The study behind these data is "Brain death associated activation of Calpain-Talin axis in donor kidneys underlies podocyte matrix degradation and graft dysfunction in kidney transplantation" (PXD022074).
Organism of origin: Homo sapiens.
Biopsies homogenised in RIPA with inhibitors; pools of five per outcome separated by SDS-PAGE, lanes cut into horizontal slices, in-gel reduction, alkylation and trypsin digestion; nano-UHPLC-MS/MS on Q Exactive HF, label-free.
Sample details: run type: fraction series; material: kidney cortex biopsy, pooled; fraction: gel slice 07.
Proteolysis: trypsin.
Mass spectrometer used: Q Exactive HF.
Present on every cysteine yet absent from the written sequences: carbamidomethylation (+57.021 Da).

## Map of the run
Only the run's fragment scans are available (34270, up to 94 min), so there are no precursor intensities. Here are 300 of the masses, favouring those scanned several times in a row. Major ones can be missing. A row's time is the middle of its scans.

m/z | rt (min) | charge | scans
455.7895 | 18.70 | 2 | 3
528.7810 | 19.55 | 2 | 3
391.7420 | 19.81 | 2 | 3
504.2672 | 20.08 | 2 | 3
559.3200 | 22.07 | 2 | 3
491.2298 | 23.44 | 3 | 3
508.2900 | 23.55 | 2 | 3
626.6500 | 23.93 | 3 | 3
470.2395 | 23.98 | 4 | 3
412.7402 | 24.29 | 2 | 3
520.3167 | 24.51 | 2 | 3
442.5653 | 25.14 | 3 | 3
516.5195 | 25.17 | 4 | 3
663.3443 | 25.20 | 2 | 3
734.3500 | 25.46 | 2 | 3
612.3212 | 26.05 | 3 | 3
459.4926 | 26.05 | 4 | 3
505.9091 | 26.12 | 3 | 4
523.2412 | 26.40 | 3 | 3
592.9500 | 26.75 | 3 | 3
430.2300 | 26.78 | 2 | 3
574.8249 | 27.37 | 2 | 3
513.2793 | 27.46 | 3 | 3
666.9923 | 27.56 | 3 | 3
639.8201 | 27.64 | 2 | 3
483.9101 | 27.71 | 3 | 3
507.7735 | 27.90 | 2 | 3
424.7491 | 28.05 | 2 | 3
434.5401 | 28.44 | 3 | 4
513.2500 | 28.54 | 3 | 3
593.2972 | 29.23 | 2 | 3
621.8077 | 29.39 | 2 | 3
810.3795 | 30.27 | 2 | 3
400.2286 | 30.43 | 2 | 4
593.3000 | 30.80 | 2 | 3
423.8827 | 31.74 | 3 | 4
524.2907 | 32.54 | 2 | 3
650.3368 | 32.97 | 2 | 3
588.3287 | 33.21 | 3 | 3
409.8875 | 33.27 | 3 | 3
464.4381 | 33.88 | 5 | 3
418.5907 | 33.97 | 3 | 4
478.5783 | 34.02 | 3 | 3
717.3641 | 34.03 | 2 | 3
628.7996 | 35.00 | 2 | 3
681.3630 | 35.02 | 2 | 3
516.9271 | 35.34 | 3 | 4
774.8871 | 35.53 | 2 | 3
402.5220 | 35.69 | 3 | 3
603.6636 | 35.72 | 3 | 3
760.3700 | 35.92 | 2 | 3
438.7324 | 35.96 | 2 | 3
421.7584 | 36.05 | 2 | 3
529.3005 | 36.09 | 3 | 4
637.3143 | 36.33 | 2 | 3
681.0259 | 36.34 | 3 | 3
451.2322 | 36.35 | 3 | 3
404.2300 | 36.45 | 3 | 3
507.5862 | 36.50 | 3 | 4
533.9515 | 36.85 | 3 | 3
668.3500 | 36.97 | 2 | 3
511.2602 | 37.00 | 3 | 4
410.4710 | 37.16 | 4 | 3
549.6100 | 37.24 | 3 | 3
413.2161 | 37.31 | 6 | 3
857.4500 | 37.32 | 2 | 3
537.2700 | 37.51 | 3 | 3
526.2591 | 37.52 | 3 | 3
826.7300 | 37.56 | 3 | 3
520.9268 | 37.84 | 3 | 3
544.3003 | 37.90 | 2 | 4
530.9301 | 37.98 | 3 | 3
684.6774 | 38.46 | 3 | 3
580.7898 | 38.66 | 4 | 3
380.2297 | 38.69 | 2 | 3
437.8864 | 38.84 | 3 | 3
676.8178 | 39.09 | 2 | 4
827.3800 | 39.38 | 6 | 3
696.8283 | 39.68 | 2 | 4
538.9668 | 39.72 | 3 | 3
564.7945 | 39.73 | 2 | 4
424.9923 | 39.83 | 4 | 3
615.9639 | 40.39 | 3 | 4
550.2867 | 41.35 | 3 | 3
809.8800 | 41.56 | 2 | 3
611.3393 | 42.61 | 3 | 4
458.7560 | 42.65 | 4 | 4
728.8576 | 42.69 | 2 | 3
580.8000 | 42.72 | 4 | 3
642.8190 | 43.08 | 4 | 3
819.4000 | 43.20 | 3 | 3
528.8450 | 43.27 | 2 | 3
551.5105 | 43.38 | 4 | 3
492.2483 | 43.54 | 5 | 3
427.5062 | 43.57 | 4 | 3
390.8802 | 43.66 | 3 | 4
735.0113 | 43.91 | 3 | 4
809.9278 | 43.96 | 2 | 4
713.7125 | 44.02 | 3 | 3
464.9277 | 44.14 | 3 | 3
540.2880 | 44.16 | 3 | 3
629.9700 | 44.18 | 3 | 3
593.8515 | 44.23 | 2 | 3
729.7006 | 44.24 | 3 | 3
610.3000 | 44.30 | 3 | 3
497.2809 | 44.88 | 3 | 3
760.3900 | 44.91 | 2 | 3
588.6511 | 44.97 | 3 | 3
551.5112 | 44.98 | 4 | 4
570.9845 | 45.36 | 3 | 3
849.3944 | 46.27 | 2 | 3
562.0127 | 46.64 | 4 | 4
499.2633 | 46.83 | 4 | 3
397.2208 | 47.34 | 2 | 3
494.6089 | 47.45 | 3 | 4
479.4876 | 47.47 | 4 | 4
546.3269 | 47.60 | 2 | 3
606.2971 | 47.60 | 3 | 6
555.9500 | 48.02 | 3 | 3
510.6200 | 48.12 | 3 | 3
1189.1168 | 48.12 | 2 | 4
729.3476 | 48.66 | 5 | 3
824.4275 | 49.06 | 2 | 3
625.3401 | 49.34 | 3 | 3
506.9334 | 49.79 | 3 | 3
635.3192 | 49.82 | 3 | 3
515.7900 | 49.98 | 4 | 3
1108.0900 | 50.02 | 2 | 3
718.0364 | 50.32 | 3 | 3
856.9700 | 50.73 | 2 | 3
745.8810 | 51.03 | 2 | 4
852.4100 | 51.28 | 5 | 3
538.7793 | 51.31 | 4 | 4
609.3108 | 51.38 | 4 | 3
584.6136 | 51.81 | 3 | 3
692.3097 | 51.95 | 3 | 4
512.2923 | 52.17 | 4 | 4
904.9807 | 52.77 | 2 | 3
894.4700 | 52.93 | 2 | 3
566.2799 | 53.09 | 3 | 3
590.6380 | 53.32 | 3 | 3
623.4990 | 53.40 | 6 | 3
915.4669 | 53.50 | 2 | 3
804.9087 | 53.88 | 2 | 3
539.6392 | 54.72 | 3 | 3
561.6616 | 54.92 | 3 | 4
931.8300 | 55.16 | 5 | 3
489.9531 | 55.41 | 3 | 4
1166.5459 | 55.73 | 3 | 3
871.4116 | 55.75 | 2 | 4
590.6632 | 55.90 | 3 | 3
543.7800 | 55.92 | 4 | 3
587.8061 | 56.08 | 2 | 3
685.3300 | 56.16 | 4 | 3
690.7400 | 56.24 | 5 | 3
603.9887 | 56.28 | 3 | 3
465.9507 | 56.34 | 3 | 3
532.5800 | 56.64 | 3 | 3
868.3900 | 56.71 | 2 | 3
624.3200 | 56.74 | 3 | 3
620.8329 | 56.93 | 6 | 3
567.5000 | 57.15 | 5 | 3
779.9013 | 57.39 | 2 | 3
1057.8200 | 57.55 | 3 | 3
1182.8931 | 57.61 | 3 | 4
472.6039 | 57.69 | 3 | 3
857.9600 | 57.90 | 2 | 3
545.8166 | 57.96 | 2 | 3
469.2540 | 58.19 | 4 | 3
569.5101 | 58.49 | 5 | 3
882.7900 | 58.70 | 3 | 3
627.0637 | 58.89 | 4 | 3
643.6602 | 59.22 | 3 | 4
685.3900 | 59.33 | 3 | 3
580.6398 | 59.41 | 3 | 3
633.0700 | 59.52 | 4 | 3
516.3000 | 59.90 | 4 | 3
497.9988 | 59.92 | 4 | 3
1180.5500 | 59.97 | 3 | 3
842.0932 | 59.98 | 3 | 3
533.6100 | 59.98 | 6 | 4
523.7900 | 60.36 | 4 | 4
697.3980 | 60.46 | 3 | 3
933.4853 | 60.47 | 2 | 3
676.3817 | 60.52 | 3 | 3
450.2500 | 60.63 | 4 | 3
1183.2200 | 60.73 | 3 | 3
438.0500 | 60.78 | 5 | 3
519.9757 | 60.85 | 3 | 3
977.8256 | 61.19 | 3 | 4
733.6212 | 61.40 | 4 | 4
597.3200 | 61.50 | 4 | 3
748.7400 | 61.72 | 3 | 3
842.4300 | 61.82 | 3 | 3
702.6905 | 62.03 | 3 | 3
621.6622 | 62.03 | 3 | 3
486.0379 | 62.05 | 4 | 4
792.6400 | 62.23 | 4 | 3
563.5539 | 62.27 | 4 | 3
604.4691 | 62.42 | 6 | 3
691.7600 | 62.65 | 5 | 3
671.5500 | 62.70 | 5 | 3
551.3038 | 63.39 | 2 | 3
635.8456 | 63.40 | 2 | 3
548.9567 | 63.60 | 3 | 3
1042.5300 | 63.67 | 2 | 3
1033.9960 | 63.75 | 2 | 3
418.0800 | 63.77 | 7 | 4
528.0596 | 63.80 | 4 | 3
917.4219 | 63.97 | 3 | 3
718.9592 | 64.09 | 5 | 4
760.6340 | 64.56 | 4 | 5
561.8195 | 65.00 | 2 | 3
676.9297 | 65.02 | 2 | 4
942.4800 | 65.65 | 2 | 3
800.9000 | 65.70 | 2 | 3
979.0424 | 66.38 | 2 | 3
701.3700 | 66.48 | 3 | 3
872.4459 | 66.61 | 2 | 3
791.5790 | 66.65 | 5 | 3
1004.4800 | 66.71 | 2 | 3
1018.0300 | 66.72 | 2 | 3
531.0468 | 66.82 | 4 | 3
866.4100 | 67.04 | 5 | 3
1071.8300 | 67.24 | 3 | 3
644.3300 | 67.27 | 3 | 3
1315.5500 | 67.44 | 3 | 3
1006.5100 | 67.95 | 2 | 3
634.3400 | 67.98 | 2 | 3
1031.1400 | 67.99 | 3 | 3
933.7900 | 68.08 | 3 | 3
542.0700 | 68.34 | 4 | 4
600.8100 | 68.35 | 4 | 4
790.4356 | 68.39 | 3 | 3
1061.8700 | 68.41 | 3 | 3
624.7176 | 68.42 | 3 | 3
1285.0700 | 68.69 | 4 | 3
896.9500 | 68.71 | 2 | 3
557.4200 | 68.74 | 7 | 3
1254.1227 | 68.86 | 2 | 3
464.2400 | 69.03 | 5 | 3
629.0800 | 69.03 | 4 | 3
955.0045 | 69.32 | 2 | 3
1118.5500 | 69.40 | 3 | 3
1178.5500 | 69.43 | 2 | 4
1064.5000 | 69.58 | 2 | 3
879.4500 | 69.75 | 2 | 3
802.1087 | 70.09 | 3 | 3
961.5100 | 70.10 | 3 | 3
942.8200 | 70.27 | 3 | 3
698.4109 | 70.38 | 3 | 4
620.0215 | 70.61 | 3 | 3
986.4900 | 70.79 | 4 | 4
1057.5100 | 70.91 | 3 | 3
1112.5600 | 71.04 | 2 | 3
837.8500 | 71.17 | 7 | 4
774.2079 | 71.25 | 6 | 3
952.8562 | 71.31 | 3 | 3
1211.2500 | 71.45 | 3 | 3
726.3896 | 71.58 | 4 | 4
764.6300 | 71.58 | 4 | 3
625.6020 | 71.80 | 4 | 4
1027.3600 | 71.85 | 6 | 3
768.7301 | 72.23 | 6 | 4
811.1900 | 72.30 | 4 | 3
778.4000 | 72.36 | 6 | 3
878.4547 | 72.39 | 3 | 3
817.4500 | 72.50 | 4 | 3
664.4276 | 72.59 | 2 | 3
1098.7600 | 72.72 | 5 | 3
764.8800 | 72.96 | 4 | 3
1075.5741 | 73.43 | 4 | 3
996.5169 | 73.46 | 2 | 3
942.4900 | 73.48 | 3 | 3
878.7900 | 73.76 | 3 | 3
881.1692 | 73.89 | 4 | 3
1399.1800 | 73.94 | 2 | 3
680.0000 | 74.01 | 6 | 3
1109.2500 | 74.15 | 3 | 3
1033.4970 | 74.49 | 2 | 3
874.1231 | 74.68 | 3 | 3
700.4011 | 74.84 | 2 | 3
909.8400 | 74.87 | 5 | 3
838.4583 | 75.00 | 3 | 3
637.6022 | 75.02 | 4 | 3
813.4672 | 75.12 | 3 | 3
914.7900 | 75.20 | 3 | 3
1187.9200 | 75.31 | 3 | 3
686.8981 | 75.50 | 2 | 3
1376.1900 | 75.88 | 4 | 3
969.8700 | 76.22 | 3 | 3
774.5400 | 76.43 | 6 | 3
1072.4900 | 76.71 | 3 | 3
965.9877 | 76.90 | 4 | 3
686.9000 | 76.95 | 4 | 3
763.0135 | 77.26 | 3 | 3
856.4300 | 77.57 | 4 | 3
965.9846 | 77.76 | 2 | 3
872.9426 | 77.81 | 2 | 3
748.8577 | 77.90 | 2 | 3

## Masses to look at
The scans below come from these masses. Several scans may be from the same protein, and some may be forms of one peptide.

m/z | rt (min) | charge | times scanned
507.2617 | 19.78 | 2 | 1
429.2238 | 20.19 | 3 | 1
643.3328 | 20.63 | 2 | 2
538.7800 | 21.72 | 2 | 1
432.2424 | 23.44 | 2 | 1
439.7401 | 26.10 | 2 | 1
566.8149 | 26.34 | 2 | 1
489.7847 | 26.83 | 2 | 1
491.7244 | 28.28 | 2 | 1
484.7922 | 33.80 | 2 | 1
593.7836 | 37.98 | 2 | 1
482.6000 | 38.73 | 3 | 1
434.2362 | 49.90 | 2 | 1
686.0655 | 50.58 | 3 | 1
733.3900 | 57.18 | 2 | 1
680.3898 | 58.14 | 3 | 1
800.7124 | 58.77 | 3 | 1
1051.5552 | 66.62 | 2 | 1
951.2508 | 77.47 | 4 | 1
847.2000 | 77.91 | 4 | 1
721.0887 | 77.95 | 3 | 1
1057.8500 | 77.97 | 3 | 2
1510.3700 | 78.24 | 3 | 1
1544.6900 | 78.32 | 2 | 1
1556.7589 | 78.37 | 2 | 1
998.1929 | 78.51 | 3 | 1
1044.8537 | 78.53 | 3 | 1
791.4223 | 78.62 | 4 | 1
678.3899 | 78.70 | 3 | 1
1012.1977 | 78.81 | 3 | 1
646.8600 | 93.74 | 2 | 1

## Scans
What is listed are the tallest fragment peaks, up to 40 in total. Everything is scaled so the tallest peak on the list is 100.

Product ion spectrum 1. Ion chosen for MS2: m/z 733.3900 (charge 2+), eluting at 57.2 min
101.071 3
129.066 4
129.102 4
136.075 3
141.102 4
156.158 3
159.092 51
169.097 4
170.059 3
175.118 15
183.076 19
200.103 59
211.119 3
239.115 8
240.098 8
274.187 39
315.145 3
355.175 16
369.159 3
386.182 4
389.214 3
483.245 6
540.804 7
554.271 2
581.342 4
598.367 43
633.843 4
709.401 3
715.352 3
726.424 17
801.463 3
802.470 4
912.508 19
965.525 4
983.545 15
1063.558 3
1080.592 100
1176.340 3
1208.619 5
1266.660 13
First choice: AQWPAWQPLNVR (confidence 99%)
From: Spondin-1 (SPON1, Q9HCB6)
Annotation: 1080.592 y9 | 200.103 b2 | 159.092 imm(W) | 598.367 y5 | 274.187 y2 | 912.508 y7 | 183.076 b2-NH3 | 726.424 y6 | 355.175 int(WPA) | 175.118 y1 | 983.545 y8 | 1266.660 y10 | 540.804 y9++ | 633.843 y10++ | 386.182 b3 | 581.342 y5-NH3 | 141.102 int(PA-CO) | 169.097 int(PA) | 709.401 y6-NH3 | 101.071 imm(Q) | 1063.558 y9-NH3 | 315.145 int(QW) | 369.159 b3-NH3 | 554.271 b5

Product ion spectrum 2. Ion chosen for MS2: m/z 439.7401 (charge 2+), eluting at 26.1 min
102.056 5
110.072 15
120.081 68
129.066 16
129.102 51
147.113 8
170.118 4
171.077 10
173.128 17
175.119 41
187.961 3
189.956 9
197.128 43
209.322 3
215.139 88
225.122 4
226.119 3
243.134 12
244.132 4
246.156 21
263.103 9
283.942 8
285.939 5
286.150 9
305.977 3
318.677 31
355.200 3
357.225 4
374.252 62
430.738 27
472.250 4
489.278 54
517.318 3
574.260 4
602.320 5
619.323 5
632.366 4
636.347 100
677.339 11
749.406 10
First choice: EIFDKAR (confidence 99%)
From: Transitional endoplasmic reticulum ATPase (VCP, P55072)
Annotation: 636.347 y5 | 215.139 a2 | 120.081 imm(F) | 374.252 y3 | 489.278 y4 | 175.119 y1 | 318.677 y5++ | 430.738 p-H2O++ | 246.156 y2 | 243.134 b2 | 263.103 int(FD) | 102.056 a1 | 619.323 y5-NH3 | 357.225 y3-NH3 | 472.250 y4-NH3 | 225.122 b2-H2O

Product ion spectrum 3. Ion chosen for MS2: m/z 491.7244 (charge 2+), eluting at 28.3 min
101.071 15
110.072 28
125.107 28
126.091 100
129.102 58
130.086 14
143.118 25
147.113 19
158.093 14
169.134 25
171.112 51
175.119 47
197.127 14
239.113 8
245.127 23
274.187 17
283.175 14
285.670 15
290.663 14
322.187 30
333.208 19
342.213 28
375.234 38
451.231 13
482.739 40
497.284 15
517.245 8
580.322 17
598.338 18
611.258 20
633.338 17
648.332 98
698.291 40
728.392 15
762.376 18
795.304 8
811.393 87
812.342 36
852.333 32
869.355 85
First choice: LGNSCEFR (confidence 99%)
From: Double-stranded RNA-specific adenosine deaminase (ADAR, P55265)
Annotation: 869.355 y7 | 171.112 b2 | 175.119 y1 | 698.291 y5 | 812.342 y6 | 852.333 y7-NH3 | 322.187 y2 | 143.118 a2 | 611.258 y4 | 158.093 y1-NH3 | 451.231 y3 | 795.304 y6-NH3

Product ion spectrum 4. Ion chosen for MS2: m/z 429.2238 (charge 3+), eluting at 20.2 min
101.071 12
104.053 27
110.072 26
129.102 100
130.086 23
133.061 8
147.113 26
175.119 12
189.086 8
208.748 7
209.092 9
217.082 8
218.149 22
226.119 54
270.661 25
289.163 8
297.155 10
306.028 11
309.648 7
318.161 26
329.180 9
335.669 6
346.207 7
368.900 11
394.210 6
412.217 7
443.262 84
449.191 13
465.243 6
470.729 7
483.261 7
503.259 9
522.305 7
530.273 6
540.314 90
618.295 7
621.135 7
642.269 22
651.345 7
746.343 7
First choice: DKKMDQPPQAK (confidence 99%)
From: Heat shock 70 kDa protein 4 (HSPA4, P34932)
Annotation: 129.102 y1-H2O | 540.314 y5 | 443.262 y4 | 226.119 b2-H2O | 104.053 imm(M) | 147.113 y1 | 270.661 y5++ | 130.086 y1-NH3 | 218.149 y2 | 101.071 imm(Q) | 297.155 int(PQA) | 329.180 y3-NH3 | 503.259 b4 | 470.729 b8++ | 309.648 b5++ | 346.207 y3 | 618.295 b5 | 746.343 b6 | 651.345 y6-NH3 | 394.210 int(PPQA)

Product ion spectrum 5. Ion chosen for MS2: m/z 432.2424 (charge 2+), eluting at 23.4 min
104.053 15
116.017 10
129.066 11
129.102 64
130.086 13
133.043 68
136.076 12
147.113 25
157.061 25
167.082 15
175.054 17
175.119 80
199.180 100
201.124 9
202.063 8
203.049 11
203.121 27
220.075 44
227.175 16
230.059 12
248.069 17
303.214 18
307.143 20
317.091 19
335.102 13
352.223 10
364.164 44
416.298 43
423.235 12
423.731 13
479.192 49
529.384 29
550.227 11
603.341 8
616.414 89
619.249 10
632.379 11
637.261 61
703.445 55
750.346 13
First choice: CSSLLKR (confidence 99%)
From: Oxysterol-binding protein-related protein 8 (OSBPL8, Q9BZF1)
Annotation: 199.180 int(LL-CO) | 616.414 y5 | 175.119 y1 | 133.043 a1 | 703.445 y6 | 220.075 a2 | 416.298 y3 | 529.384 y4 | 317.091 b3-H2O | 303.214 y2 | 248.069 b2 | 227.175 int(LL) | 335.102 b3 | 423.731 p-NH3++ | 230.059 b2-H2O | 423.235 p-H2O++ | 352.223 y6++ | 201.124 int(SL)

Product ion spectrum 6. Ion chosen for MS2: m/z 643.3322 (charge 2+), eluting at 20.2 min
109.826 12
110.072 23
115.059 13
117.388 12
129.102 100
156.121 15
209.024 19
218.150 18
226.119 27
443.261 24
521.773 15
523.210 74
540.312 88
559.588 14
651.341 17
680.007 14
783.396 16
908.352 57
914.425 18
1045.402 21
Same neutral mass as scan 4, in a different charge state and at about the same time. The peaks in common include that scan's y2, y4 and y5.
First choice: DKKMDQPPQAK (confidence 99%)
From: Heat shock 70 kDa protein 4 (HSPA4, P34932)
Annotation: 129.102 y1-H2O | 540.312 y5 | 226.119 b2-H2O | 443.261 y4 | 218.150 y2 | 651.341 y6-NH3 | 783.396 y7 | 521.773 y9++

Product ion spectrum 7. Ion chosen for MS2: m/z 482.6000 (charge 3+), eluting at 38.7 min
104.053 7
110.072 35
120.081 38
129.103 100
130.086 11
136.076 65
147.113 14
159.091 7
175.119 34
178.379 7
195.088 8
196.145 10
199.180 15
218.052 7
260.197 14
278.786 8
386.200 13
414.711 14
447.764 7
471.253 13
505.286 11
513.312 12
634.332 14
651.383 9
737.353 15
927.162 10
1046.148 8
First choice: none found

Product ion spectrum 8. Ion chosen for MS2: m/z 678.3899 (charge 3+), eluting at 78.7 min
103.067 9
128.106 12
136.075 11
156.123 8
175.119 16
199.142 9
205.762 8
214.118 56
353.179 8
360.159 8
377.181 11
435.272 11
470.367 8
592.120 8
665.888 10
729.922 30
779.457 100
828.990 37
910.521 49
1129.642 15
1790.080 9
First choice: VNYVVQEAIVVIRDIFR (confidence 90%)
From: AP-2 complex subunit beta (AP2B1, P63010)
Annotation: 779.457 y13++ | 214.118 b2 | 910.521 y15++ | 828.990 y14++ | 729.922 y12++ | 175.119 y1 | 136.075 imm(Y) | 435.272 y3 | 377.181 b3 | 665.888 y11++ | 199.142 int(VV) | 360.159 b3-NH3

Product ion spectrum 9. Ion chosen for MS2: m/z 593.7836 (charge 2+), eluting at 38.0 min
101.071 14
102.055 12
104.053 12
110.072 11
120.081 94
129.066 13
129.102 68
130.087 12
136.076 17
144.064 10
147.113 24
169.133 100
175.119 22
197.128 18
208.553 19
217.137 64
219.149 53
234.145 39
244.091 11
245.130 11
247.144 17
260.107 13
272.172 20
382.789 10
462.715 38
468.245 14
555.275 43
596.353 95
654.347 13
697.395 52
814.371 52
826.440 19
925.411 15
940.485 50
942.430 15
First choice: LMQCVSSFSK (confidence 99%)
From: Exocyst complex component 2 (EXOC2, Q96KP1)
Annotation: 120.081 imm(F) | 129.102 y1-H2O | 217.137 a2 | 814.371 y7 | 555.275 y5 | 234.145 y2 | 462.715 y8-H2O++ | 147.113 y1 | 942.430 y8 | 925.411 y8-NH3 | 101.071 imm(Q) | 468.245 y4 | 260.107 int(MQ) | 654.347 y6 | 104.053 imm(M) | 130.087 y1-NH3 | 245.130 b2

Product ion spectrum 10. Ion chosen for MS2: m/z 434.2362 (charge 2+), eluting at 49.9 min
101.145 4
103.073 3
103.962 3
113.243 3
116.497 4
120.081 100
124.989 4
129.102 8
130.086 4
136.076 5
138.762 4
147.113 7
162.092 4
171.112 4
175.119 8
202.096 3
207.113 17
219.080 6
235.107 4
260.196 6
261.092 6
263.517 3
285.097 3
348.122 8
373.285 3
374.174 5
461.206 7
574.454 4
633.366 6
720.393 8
First choice: FSMEILK (confidence 98%)
From: Alanine--tRNA ligase, mitochondrial (AARS2, Q5JTZ9) (or a close relative)
Annotation: 120.081 imm(F) | 207.113 a2 | 348.122 int(SME) | 129.102 y1-H2O | 720.393 y6 | 147.113 y1 | 461.206 int(SMEI) | 219.080 int(SM) | 633.366 y5 | 260.196 y2 | 261.092 int(ME) | 374.174 int(MEI) | 130.086 y1-NH3 | 235.107 b2 | 373.285 y3

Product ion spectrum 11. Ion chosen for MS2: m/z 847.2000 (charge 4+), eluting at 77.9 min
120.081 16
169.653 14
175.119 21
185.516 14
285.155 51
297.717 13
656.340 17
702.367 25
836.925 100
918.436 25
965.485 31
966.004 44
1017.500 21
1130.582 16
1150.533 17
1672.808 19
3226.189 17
First choice: IGNILDLCTALSALSGIPADKMIVTDIYNHR with an M+1 precursor (confidence 90%)
From: Ubiquitin carboxyl-terminal hydrolase 15 (USP15, Q9Y4E8)
Annotation: 836.925 y14++ | 285.155 b3 | 965.485 y17++ | 702.367 y5 | 918.436 y7 | 1017.500 y8 | 175.119 y1 | 1672.808 y14 | 656.340 int(PADKMI) | 1130.582 y9

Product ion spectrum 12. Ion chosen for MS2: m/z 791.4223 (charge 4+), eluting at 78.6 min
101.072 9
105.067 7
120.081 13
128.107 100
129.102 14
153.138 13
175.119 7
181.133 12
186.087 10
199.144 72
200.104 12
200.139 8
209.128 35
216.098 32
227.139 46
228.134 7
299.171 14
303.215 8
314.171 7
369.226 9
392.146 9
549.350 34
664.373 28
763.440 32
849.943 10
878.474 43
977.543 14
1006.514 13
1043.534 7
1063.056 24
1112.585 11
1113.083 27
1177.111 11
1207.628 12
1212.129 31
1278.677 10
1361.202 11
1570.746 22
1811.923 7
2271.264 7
First choice: (ac)-LASQANIAQVLAELKEYATEVDVDFVRK (confidence 75%)
From: AP-2 complex subunit beta (AP2B1, P63010) (or a close relative), if the peptide is right
Annotation: 128.107 a1 | 199.144 a2 | 227.139 b2 | 878.474 y7 | 209.128 b2-H2O | 549.350 y4 | 216.098 int(SQ) | 763.440 y6 | 1212.129 y21++ | 664.373 y5 | 1113.083 y19++ isotope | 1063.056 y18++ | 1570.746 y13 | 129.102 y1-H2O | 299.171 int(ANI) | 977.543 y8 | 1006.514 y17++ | 120.081 imm(F) | 1207.628 y10 | 200.104 int(QA) | 1361.202 y24++ | 1112.585 y19++ | 1278.677 y11 | 849.943 y14++ | 186.087 int(AN) | 101.072 imm(Q) | 200.139 int(NI-CO) | 303.215 y2 | 228.134 int(NI) | 1811.923 y15 | 314.171 b3

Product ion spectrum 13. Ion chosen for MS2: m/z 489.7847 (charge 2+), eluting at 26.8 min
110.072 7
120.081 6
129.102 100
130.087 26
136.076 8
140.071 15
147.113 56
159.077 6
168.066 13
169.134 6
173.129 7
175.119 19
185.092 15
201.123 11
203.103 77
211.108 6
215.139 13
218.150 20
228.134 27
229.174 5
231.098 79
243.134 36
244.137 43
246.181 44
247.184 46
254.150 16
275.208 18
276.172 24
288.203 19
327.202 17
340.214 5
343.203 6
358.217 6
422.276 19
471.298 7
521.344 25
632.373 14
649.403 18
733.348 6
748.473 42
First choice: TEVQVFKK (confidence 99%)
From: Exocyst complex component 2 (EXOC2, Q96KP1)
Annotation: 129.102 y1-H2O | 231.098 b2 | 203.103 a2 | 147.113 y1 | 748.473 y6 | 228.134 int(VQ) | 130.087 y1-NH3 | 521.344 y4 | 276.172 int(FK) | 422.276 y3 | 275.208 y2 | 649.403 y5 | 327.202 int(VQV) | 632.373 y5-NH3 | 120.081 imm(F)

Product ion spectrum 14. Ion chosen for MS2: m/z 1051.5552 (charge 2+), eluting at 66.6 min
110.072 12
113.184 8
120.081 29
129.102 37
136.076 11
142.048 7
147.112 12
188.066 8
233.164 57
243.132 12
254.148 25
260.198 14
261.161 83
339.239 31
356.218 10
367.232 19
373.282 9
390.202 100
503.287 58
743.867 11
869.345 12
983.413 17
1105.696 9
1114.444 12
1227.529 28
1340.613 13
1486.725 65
First choice: FLELLPKDSDYYNMLLK (confidence 90%)
From: AP-2 complex subunit beta (AP2B1, P63010)
Annotation: 390.202 b3 | 261.161 b2 | 1486.725 y12 | 503.287 b4 | 233.164 a2 | 129.102 y1-H2O | 339.239 int(LPK) | 120.081 imm(F) | 260.198 y2 | 243.132 int(LE) | 147.112 y1 | 743.867 y12++ | 136.076 imm(Y) | 356.218 int(LEL) | 373.282 y3

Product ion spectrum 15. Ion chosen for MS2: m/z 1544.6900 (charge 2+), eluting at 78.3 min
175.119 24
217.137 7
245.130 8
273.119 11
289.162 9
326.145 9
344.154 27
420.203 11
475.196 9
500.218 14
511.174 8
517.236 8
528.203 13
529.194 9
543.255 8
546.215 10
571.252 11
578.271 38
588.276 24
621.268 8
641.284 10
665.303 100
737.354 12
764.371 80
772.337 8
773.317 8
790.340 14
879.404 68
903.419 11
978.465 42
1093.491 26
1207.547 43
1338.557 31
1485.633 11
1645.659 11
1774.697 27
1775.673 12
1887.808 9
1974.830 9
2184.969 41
First choice: LMSANASDLPLSIECFMNDVDVSGTMNR with an M+1 precursor (confidence 99%)
From: Heat shock 70 kDa protein 4 (HSPA4, P34932)
Annotation: 665.303 y6 | 764.371 y7 | 879.404 y8 | 1207.547 y11 | 978.465 y9 | 2184.969 y19 | 578.271 y5 | 1338.557 y12 | 1774.697 y15 | 344.154 int(SANA) | 1093.491 y10 | 588.276 b6 | 175.119 y1 | 500.218 b5-NH3 | 790.340 b8 | 571.252 b6-NH3 | 1485.633 y13 | 273.119 int(SAN) | 420.203 y3 | 1645.659 y14 | 903.419 b9 | 1974.830 y17 | 289.162 y2 | 1887.808 y16 | 245.130 b2 | 517.236 b5 | 772.337 b8-H2O | 773.317 b8-NH3 | 217.137 a2

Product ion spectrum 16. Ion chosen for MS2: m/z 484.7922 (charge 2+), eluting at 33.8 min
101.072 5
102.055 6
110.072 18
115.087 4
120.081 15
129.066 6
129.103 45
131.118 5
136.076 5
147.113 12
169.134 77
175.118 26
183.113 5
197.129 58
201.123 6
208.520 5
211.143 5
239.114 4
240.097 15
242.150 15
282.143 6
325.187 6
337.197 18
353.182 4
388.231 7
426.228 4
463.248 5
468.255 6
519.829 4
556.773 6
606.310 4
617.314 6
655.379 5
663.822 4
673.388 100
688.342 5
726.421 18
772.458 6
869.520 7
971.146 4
First choice: VPVPLNTTK (confidence 99%)
From: Zinc fingers and homeoboxes protein 2 (ZHX2, Q9Y6X8)
Annotation: 673.388 y6 | 169.134 a2 | 197.129 b2 | 129.103 y1-H2O | 337.197 y6++ | 147.113 y1 | 869.520 y8 | 772.458 y7 | 325.187 int(PLN) | 655.379 y6-H2O | 463.248 y4 | 211.143 int(PL)

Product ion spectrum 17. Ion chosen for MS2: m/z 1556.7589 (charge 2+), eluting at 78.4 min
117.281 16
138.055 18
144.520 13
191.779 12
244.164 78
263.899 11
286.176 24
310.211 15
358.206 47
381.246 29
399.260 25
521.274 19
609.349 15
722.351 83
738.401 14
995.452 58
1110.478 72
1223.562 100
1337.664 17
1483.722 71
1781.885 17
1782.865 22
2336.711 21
First choice: LLTALNECTEWGQIFILDCLSNYNPK (confidence 90%)
From: AP-2 complex subunit beta (AP2B1, P63010)
Annotation: 1223.562 y10 | 722.351 y6 | 244.164 y2 | 1110.478 y9 | 1483.722 y12 | 995.452 y8 | 358.206 y3 | 381.246 b4-H2O | 399.260 b4 | 286.176 int(LTA) | 521.274 y4 | 1781.885 y15 | 310.211 b3-H2O | 609.349 b6-NH3 | 738.401 b7-NH3

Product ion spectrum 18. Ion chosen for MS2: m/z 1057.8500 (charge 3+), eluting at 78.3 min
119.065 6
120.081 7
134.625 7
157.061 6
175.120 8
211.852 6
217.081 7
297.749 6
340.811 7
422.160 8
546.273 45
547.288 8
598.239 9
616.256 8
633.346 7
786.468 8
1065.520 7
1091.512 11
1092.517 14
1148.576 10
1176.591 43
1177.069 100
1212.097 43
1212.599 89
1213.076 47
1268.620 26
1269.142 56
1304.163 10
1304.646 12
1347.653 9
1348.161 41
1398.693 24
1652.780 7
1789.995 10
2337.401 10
First choice: SSEATSALAGLLEEEVLSTTDRFTDN(deam)AWR with an M+1 precursor (confidence 55%) or SSEATSALAGLLEEEVLSTTDRFTDNAWR with an M+2 precursor (confidence 35%)
Either deamidation, or the instrument picked a heavier isotope.
From: WD repeat-containing protein 35 (WDR35, Q9P2L0)
Annotation for the leading candidate: 1177.069 y20++ | 1212.599 y21++ | 1269.142 y22++ | 1348.161 y24++ | 1398.693 y25++ | 1304.646 y23++ | 1148.576 y19++ | 175.120 y1 | 616.256 b7-H2O | 217.081 int(SE) | 120.081 imm(F) | 157.061 b2-H2O

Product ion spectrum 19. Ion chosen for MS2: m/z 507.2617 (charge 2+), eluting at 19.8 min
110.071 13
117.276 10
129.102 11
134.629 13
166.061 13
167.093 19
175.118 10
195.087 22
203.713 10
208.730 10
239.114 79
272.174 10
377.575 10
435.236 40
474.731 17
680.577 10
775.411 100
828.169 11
First choice: THPKDYPR (confidence 95%)
From: Spondin-1 (SPON1, Q9HCB6)
Annotation: 775.411 y6 | 239.114 b2 | 435.236 y3 | 110.071 imm(H) | 272.174 y2 | 175.118 y1

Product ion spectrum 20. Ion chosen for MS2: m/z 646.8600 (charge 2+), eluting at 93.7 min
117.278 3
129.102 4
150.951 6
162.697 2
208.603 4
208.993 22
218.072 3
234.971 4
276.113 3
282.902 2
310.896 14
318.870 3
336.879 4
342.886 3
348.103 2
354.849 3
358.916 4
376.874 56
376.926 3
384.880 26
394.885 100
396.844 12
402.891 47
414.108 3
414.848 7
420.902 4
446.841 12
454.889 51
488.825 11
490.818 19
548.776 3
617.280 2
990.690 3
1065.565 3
First choice: KVLSWPFLM(ox)R (confidence 30%)
From: T-cell activation Rho GTPase-activating protein (TAGAP, Q8N103), if the peptide is right
Annotation: 1065.565 y8

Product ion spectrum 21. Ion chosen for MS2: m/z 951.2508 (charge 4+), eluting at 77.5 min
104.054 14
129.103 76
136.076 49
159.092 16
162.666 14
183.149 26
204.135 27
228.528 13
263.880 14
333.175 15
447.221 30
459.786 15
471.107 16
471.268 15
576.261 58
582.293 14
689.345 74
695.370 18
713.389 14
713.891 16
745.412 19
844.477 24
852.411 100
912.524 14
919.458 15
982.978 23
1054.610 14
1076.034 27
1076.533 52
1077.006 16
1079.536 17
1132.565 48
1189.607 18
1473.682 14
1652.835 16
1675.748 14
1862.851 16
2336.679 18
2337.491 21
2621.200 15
First choice: VKTSTVDLPIENQLLWQIDREMLNLYIENEGK (confidence 90%)
From: Heat shock 70 kDa protein 4 (HSPA4, P34932)
Annotation: 852.411 y7 | 129.103 y1-H2O | 689.345 y6 | 576.261 y5 | 1076.533 y17++ isotope | 136.076 imm(Y) | 1132.565 y18++ | 447.221 y4 | 204.135 y2 | 1076.034 y17++ | 844.477 b8 | 982.978 y16++ | 695.370 int(PIENQL) | 1079.536 y9 | 713.891 b13++ isotope | 159.092 imm(W) | 471.268 b9++ | 333.175 y3 | 1054.610 b10 | 713.389 b13++ | 104.054 imm(M)

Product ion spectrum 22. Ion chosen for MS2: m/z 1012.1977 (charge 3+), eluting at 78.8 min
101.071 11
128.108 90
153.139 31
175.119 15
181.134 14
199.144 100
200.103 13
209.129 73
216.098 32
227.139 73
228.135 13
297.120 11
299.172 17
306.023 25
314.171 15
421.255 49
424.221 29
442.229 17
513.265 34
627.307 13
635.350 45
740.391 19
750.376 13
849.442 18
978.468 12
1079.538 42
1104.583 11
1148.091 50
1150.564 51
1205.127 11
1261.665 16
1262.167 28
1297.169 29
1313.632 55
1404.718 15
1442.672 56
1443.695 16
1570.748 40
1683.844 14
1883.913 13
First choice: (ac)-LASQANIAQVLAELKEYATEVDVDFVR (confidence 90%)
From: AP-2 complex subunit beta (AP2B1, P63010) (or a close relative)
Annotation: 199.144 a2 | 128.108 a1 | 227.139 b2 | 209.129 b2-H2O | 1442.672 y12 | 1313.632 y11 | 1150.564 y10 | 1148.091 y20++ | 421.255 y3 | 635.350 y5 | 1079.538 y9 | 1570.748 y13 | 513.265 b5 | 216.098 int(SQ) | 424.221 b4-H2O | 1297.169 y23++ | 1262.167 y22++ isotope | 740.391 b7 | 849.442 y7 | 299.172 int(ANI) | 442.229 b4 | 1261.665 y22++ | 314.171 b3 | 175.119 y1 | 1404.718 y25++ | 1683.844 y14 | 200.103 int(QA) | 228.135 int(NI) | 627.307 b6 | 1883.913 y16 | 750.376 y6 | 101.071 imm(Q)

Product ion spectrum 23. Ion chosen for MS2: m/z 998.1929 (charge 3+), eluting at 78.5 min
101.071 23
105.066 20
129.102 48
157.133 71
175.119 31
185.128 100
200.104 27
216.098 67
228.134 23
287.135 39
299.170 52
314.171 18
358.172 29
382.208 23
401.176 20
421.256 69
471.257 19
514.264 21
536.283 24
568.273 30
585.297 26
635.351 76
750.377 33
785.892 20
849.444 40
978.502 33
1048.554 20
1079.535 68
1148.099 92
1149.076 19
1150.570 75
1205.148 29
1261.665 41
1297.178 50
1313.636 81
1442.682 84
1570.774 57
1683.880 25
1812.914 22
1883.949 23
Against scan 22, the neutral mass is about 42.01 Da lighter. Recurring here: scan 22's y10, y11, y12, y13, y16, y20++, y22++ and y23++. Shifted by that mass: that scan's b2 to 185.128, b5 to 471.257, b6 to 585.297.
First choice: LASQANIAQVLAELKEYATEVDVDFVR (confidence 99%)
From: AP-2 complex subunit beta (AP2B1, P63010) (or a close relative)
Annotation: 185.128 b2 | 1148.099 y20++ | 1442.682 y12 | 1313.636 y11 | 635.351 y5 | 1150.570 y10 | 157.133 a2 | 421.256 y3 | 1079.535 y9 | 216.098 int(SQ) | 1570.774 y13 | 299.170 int(ANI) | 1297.178 y23++ | 1261.665 y22++ | 849.444 y7 | 287.135 int(ASQ) | 750.377 y6 | 175.119 y1 | 568.273 b6-NH3 | 358.172 int(ASQA) | 200.104 int(QA) | 585.297 b6 | 536.283 y4 | 101.071 imm(Q) | 228.134 int(NI) | 382.208 b4-H2O | 1883.949 y16 | 1812.914 y15 | 785.892 y13++ | 401.176 int(SQAN) | 1048.554 y18++ | 471.257 b5 | 314.171 int(LAE)

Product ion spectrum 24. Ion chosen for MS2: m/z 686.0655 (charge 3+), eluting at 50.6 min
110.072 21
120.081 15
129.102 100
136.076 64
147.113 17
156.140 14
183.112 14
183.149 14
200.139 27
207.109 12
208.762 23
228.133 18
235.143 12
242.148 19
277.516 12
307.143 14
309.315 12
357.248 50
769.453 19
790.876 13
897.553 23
First choice: QVYVDKLAELKNLGQPIK (confidence 90%)
From: Heat shock 70 kDa protein 4 (HSPA4, P34932)
Annotation: 129.102 y1-H2O | 136.076 imm(Y) | 357.248 y3 | 200.139 a2 | 897.553 y8 | 769.453 y7 | 228.133 b2 | 147.113 y1

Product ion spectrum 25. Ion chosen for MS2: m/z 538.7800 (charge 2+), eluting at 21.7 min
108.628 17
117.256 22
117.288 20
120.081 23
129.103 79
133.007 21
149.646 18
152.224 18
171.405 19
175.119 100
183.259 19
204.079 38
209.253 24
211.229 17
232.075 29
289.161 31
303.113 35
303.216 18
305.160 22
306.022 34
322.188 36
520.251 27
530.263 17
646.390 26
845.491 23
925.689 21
First choice: CAAQTLEKR (confidence 99%)
From: Zinc finger CCCH domain-containing protein 11A (ZC3H11A, O75152)
Annotation: 175.119 y1 | 204.079 a2 | 303.113 b3 | 232.075 b2 | 646.390 y5 | 845.491 y7 | 303.216 y2 | 530.263 p-NH3++

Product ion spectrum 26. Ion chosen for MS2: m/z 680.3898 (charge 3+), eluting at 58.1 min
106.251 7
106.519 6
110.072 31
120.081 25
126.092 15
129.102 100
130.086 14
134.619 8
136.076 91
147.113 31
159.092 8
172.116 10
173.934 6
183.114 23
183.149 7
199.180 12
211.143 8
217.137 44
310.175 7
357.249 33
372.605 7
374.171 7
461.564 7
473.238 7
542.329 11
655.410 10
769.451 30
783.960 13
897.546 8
Relative to scan 24, this peptide measures about 17.03 Da lighter. Shared peaks include that scan's y1, y3, y7 and y8.
First choice: (pyro)-QVYVDKLAELKNLGQPIK (confidence 90%)
From: Heat shock 70 kDa protein 4 (HSPA4, P34932)
Annotation: 129.102 y1-H2O | 136.076 imm(Y) | 357.249 y3 | 147.113 y1 | 769.451 y7 | 183.114 a2 | 130.086 y1-NH3 | 783.960 y14++ | 542.329 y5 | 655.410 y6 | 897.546 y8 | 211.143 int(PI) | 473.238 b4 | 183.149 int(PI-CO) | 374.171 b3

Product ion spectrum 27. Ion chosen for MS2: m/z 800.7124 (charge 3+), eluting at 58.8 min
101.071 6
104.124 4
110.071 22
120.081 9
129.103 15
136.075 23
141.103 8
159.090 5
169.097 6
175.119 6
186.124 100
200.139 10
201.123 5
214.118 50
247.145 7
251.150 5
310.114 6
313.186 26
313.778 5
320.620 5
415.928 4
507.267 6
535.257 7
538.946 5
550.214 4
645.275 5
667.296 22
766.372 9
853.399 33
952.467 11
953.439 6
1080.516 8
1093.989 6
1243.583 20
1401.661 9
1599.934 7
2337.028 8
First choice: NVVFVDMGHSAYQVSVCAFNR (confidence 99%)
From: Heat shock 70 kDa protein 4 (HSPA4, P34932)
Annotation: 186.124 a2 | 214.118 b2 | 853.399 y7 | 313.186 b3 | 136.075 imm(Y) | 110.071 imm(H) | 667.296 y5 | 1243.583 y10 | 952.467 y8 | 1401.661 y12 | 766.372 y6 | 120.081 imm(F) | 1080.516 y9 | 247.145 int(VF) | 1093.989 y19++ | 507.267 y4 | 175.119 y1 | 101.071 imm(Q)

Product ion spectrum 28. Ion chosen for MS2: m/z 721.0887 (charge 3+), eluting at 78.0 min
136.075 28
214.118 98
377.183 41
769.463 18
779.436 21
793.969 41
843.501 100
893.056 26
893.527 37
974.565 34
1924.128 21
Relative to scan 8, this peptide measures about 128.10 Da heavier. Recurring here: scan 8's b2 and b3. Shifted by that mass, divided by the ion's charge: that scan's y12++ to 793.969 (y13++ here), y13++ to 843.501 (y14++ here), y14++ to 893.056 (y15++ here), y15++ to 974.565 (y16++ here).
First choice: VNYVVQEAIVVIRDIFRK (confidence 60%)
From: AP-2 complex subunit beta (AP2B1, P63010), if the peptide is right
Annotation: 843.501 y14++ | 214.118 b2 | 377.183 b3 | 793.969 y13++ | 974.565 y16++ | 136.075 imm(Y) | 893.056 y15++

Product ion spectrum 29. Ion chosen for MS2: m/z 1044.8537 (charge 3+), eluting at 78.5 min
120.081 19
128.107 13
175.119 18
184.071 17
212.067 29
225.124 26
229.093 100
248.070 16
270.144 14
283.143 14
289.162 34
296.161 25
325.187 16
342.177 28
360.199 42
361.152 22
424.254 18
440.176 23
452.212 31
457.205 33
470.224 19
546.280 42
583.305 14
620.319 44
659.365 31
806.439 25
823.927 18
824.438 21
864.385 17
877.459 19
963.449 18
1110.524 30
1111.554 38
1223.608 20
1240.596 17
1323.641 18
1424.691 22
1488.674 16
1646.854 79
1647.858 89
First choice: NNIDVFYFSCLIPLNVLFVEDGKMER (confidence 90%)
From: AP-2 complex subunit beta (AP2B1, P63010)
Annotation: 229.093 b2 | 1647.858 y14 isotope | 1646.854 y14 | 620.319 y5 | 457.205 b4 | 1110.524 y9 | 212.067 b2-NH3 | 342.177 b3 | 440.176 b4-NH3 | 361.152 int(SCL) | 1223.608 y10 | 120.081 imm(F) | 823.927 y14++ | 175.119 y1 | 963.449 y8 | 424.254 int(PLNV) | 864.385 y7 | 325.187 int(PLN) | 248.070 int(SC)

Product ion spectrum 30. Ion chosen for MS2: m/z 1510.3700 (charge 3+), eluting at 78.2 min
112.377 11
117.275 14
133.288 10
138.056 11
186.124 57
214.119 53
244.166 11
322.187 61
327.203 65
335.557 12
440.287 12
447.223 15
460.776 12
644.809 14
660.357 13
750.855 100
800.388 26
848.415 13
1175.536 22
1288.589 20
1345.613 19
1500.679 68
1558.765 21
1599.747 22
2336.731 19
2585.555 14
First choice: NVLLQMEEEEDDDDGDIVLENLGQTIVPDLGSLESQHDFR with an M+2 precursor (confidence 35%) or NVLLQMEEEEDDDDGDIVLEN(deam)LGQTIVPDLGSLESQHDFR with an M+1 precursor (confidence 15%)
Either deamidation, or the instrument picked a heavier isotope.
From: Anoctamin-6 (ANO6, Q4KMQ2), if the peptide is right
Annotation for the leading candidate: 750.855 y13++ | 1500.679 y13 | 327.203 b3 | 322.187 y2 | 186.124 a2 | 214.119 b2 | 800.388 y14++ | 1599.747 y14 | 1175.536 y10 | 644.809 y11++ | 848.415 y15-NH3++ | 440.287 b4

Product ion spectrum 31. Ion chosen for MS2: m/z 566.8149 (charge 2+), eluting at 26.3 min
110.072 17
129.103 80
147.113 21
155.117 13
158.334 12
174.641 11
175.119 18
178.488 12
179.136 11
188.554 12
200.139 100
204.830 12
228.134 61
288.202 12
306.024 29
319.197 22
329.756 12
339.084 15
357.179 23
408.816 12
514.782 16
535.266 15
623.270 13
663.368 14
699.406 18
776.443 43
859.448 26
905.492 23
First choice: NLEIKTDTAK (confidence 99%)
From: Exosome complex exonuclease RRP44 (DIS3, Q9Y2L1)
Annotation: 200.139 a2 | 129.103 y1-H2O | 228.134 b2 | 776.443 y7 | 905.492 y8 | 357.179 b3 | 319.197 y3 | 147.113 y1 | 699.406 b6 | 535.266 y5 | 663.368 y6

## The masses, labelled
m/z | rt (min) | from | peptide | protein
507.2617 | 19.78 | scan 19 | THPKDYPR | SPON1
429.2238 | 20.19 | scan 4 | DKKMDQPPQAK | HSPA4
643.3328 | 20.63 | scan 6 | DKKMDQPPQAK | HSPA4
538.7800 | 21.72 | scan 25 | CAAQTLEKR | ZC3H11A
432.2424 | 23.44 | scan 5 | CSSLLKR | OSBPL8
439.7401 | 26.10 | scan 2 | EIFDKAR | VCP
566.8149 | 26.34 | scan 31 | NLEIKTDTAK | DIS3
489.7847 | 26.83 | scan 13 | TEVQVFKK | EXOC2
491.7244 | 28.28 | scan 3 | LGNSCEFR | ADAR
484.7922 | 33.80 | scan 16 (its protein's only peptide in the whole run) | VPVPLNTTK | ZHX2 (rests on one peptide)
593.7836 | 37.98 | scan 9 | LMQCVSSFSK | EXOC2
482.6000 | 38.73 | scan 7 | no label | -
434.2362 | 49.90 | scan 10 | FSMEILK | AARS2 (or a close relative)
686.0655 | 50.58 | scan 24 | QVYVDKLAELKNLGQPIK | HSPA4
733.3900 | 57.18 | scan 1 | AQWPAWQPLNVR | SPON1
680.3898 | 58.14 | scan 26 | (pyro)-QVYVDKLAELKNLGQPIK | HSPA4
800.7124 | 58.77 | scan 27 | NVVFVDMGHSAYQVSVCAFNR | HSPA4
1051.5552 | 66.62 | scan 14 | FLELLPKDSDYYNMLLK | AP2B1
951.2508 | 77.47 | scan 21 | VKTSTVDLPIENQLLWQIDREMLNLYIENEGK | HSPA4
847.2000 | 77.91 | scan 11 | IGNILDLCTALSALSGIPADKMIVTDIYNHR with an M+1 precursor | USP15
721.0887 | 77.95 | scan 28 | VNYVVQEAIVVIRDIFRK (uncertain) | AP2B1, if the peptide is right
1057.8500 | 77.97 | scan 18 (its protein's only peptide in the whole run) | SSEATSALAGLLEEEVLSTTDRFTDN(deam)AWR with an M+1 precursor (uncertain) | WDR35 (rests on one peptide)
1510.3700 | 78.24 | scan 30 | NVLLQMEEEEDDDDGDIVLENLGQTIVPDLGSLESQHDFR with an M+2 precursor (only a guess) | ANO6, if the peptide is right
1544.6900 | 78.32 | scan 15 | LMSANASDLPLSIECFMNDVDVSGTMNR with an M+1 precursor | HSPA4
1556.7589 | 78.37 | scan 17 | LLTALNECTEWGQIFILDCLSNYNPK | AP2B1
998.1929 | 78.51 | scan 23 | LASQANIAQVLAELKEYATEVDVDFVR | AP2B1 (or a close relative)
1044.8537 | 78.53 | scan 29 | NNIDVFYFSCLIPLNVLFVEDGKMER | AP2B1
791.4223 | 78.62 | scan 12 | (ac)-LASQANIAQVLAELKEYATEVDVDFVRK (uncertain) | AP2B1 (or a close relative), if the peptide is right
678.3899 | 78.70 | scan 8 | VNYVVQEAIVVIRDIFR | AP2B1
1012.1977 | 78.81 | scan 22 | (ac)-LASQANIAQVLAELKEYATEVDVDFVR | AP2B1 (or a close relative)
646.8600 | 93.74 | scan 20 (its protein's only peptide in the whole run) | KVLSWPFLM(ox)R (only a guess) | TAGAP, if the peptide is right (rests on one peptide)

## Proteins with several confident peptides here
- Scans 1 and 19: 2 peptides of Spondin-1 (SPON1, Q9HCB6). These scans cover residues 219-226 and 287-298 of its 807 residues.
- Scans 4, 6, 15, 21, 24, 26 and 27: 5 peptides of Heat shock 70 kDa protein 4 (HSPA4, P34932). These scans cover residues 197-217, 276-303, 558-568, 572-603 and 669-686 of its 840 residues.
- Scans 8, 14, 17, 22, 23 and 29: 5 peptides of AP-2 complex subunit beta (AP2B1, P63010). These scans cover residues 207-232, 266-282, 345-371, 403-419 and 809-834 of its 937 residues. 1 of the peptides could also come from a close relative. Scans 12 and 28 may belong here too.
- Scans 9 and 13: 2 peptides of Exocyst complex component 2 (EXOC2, Q96KP1). These scans cover residues 316-323 and 839-848 of its 924 residues.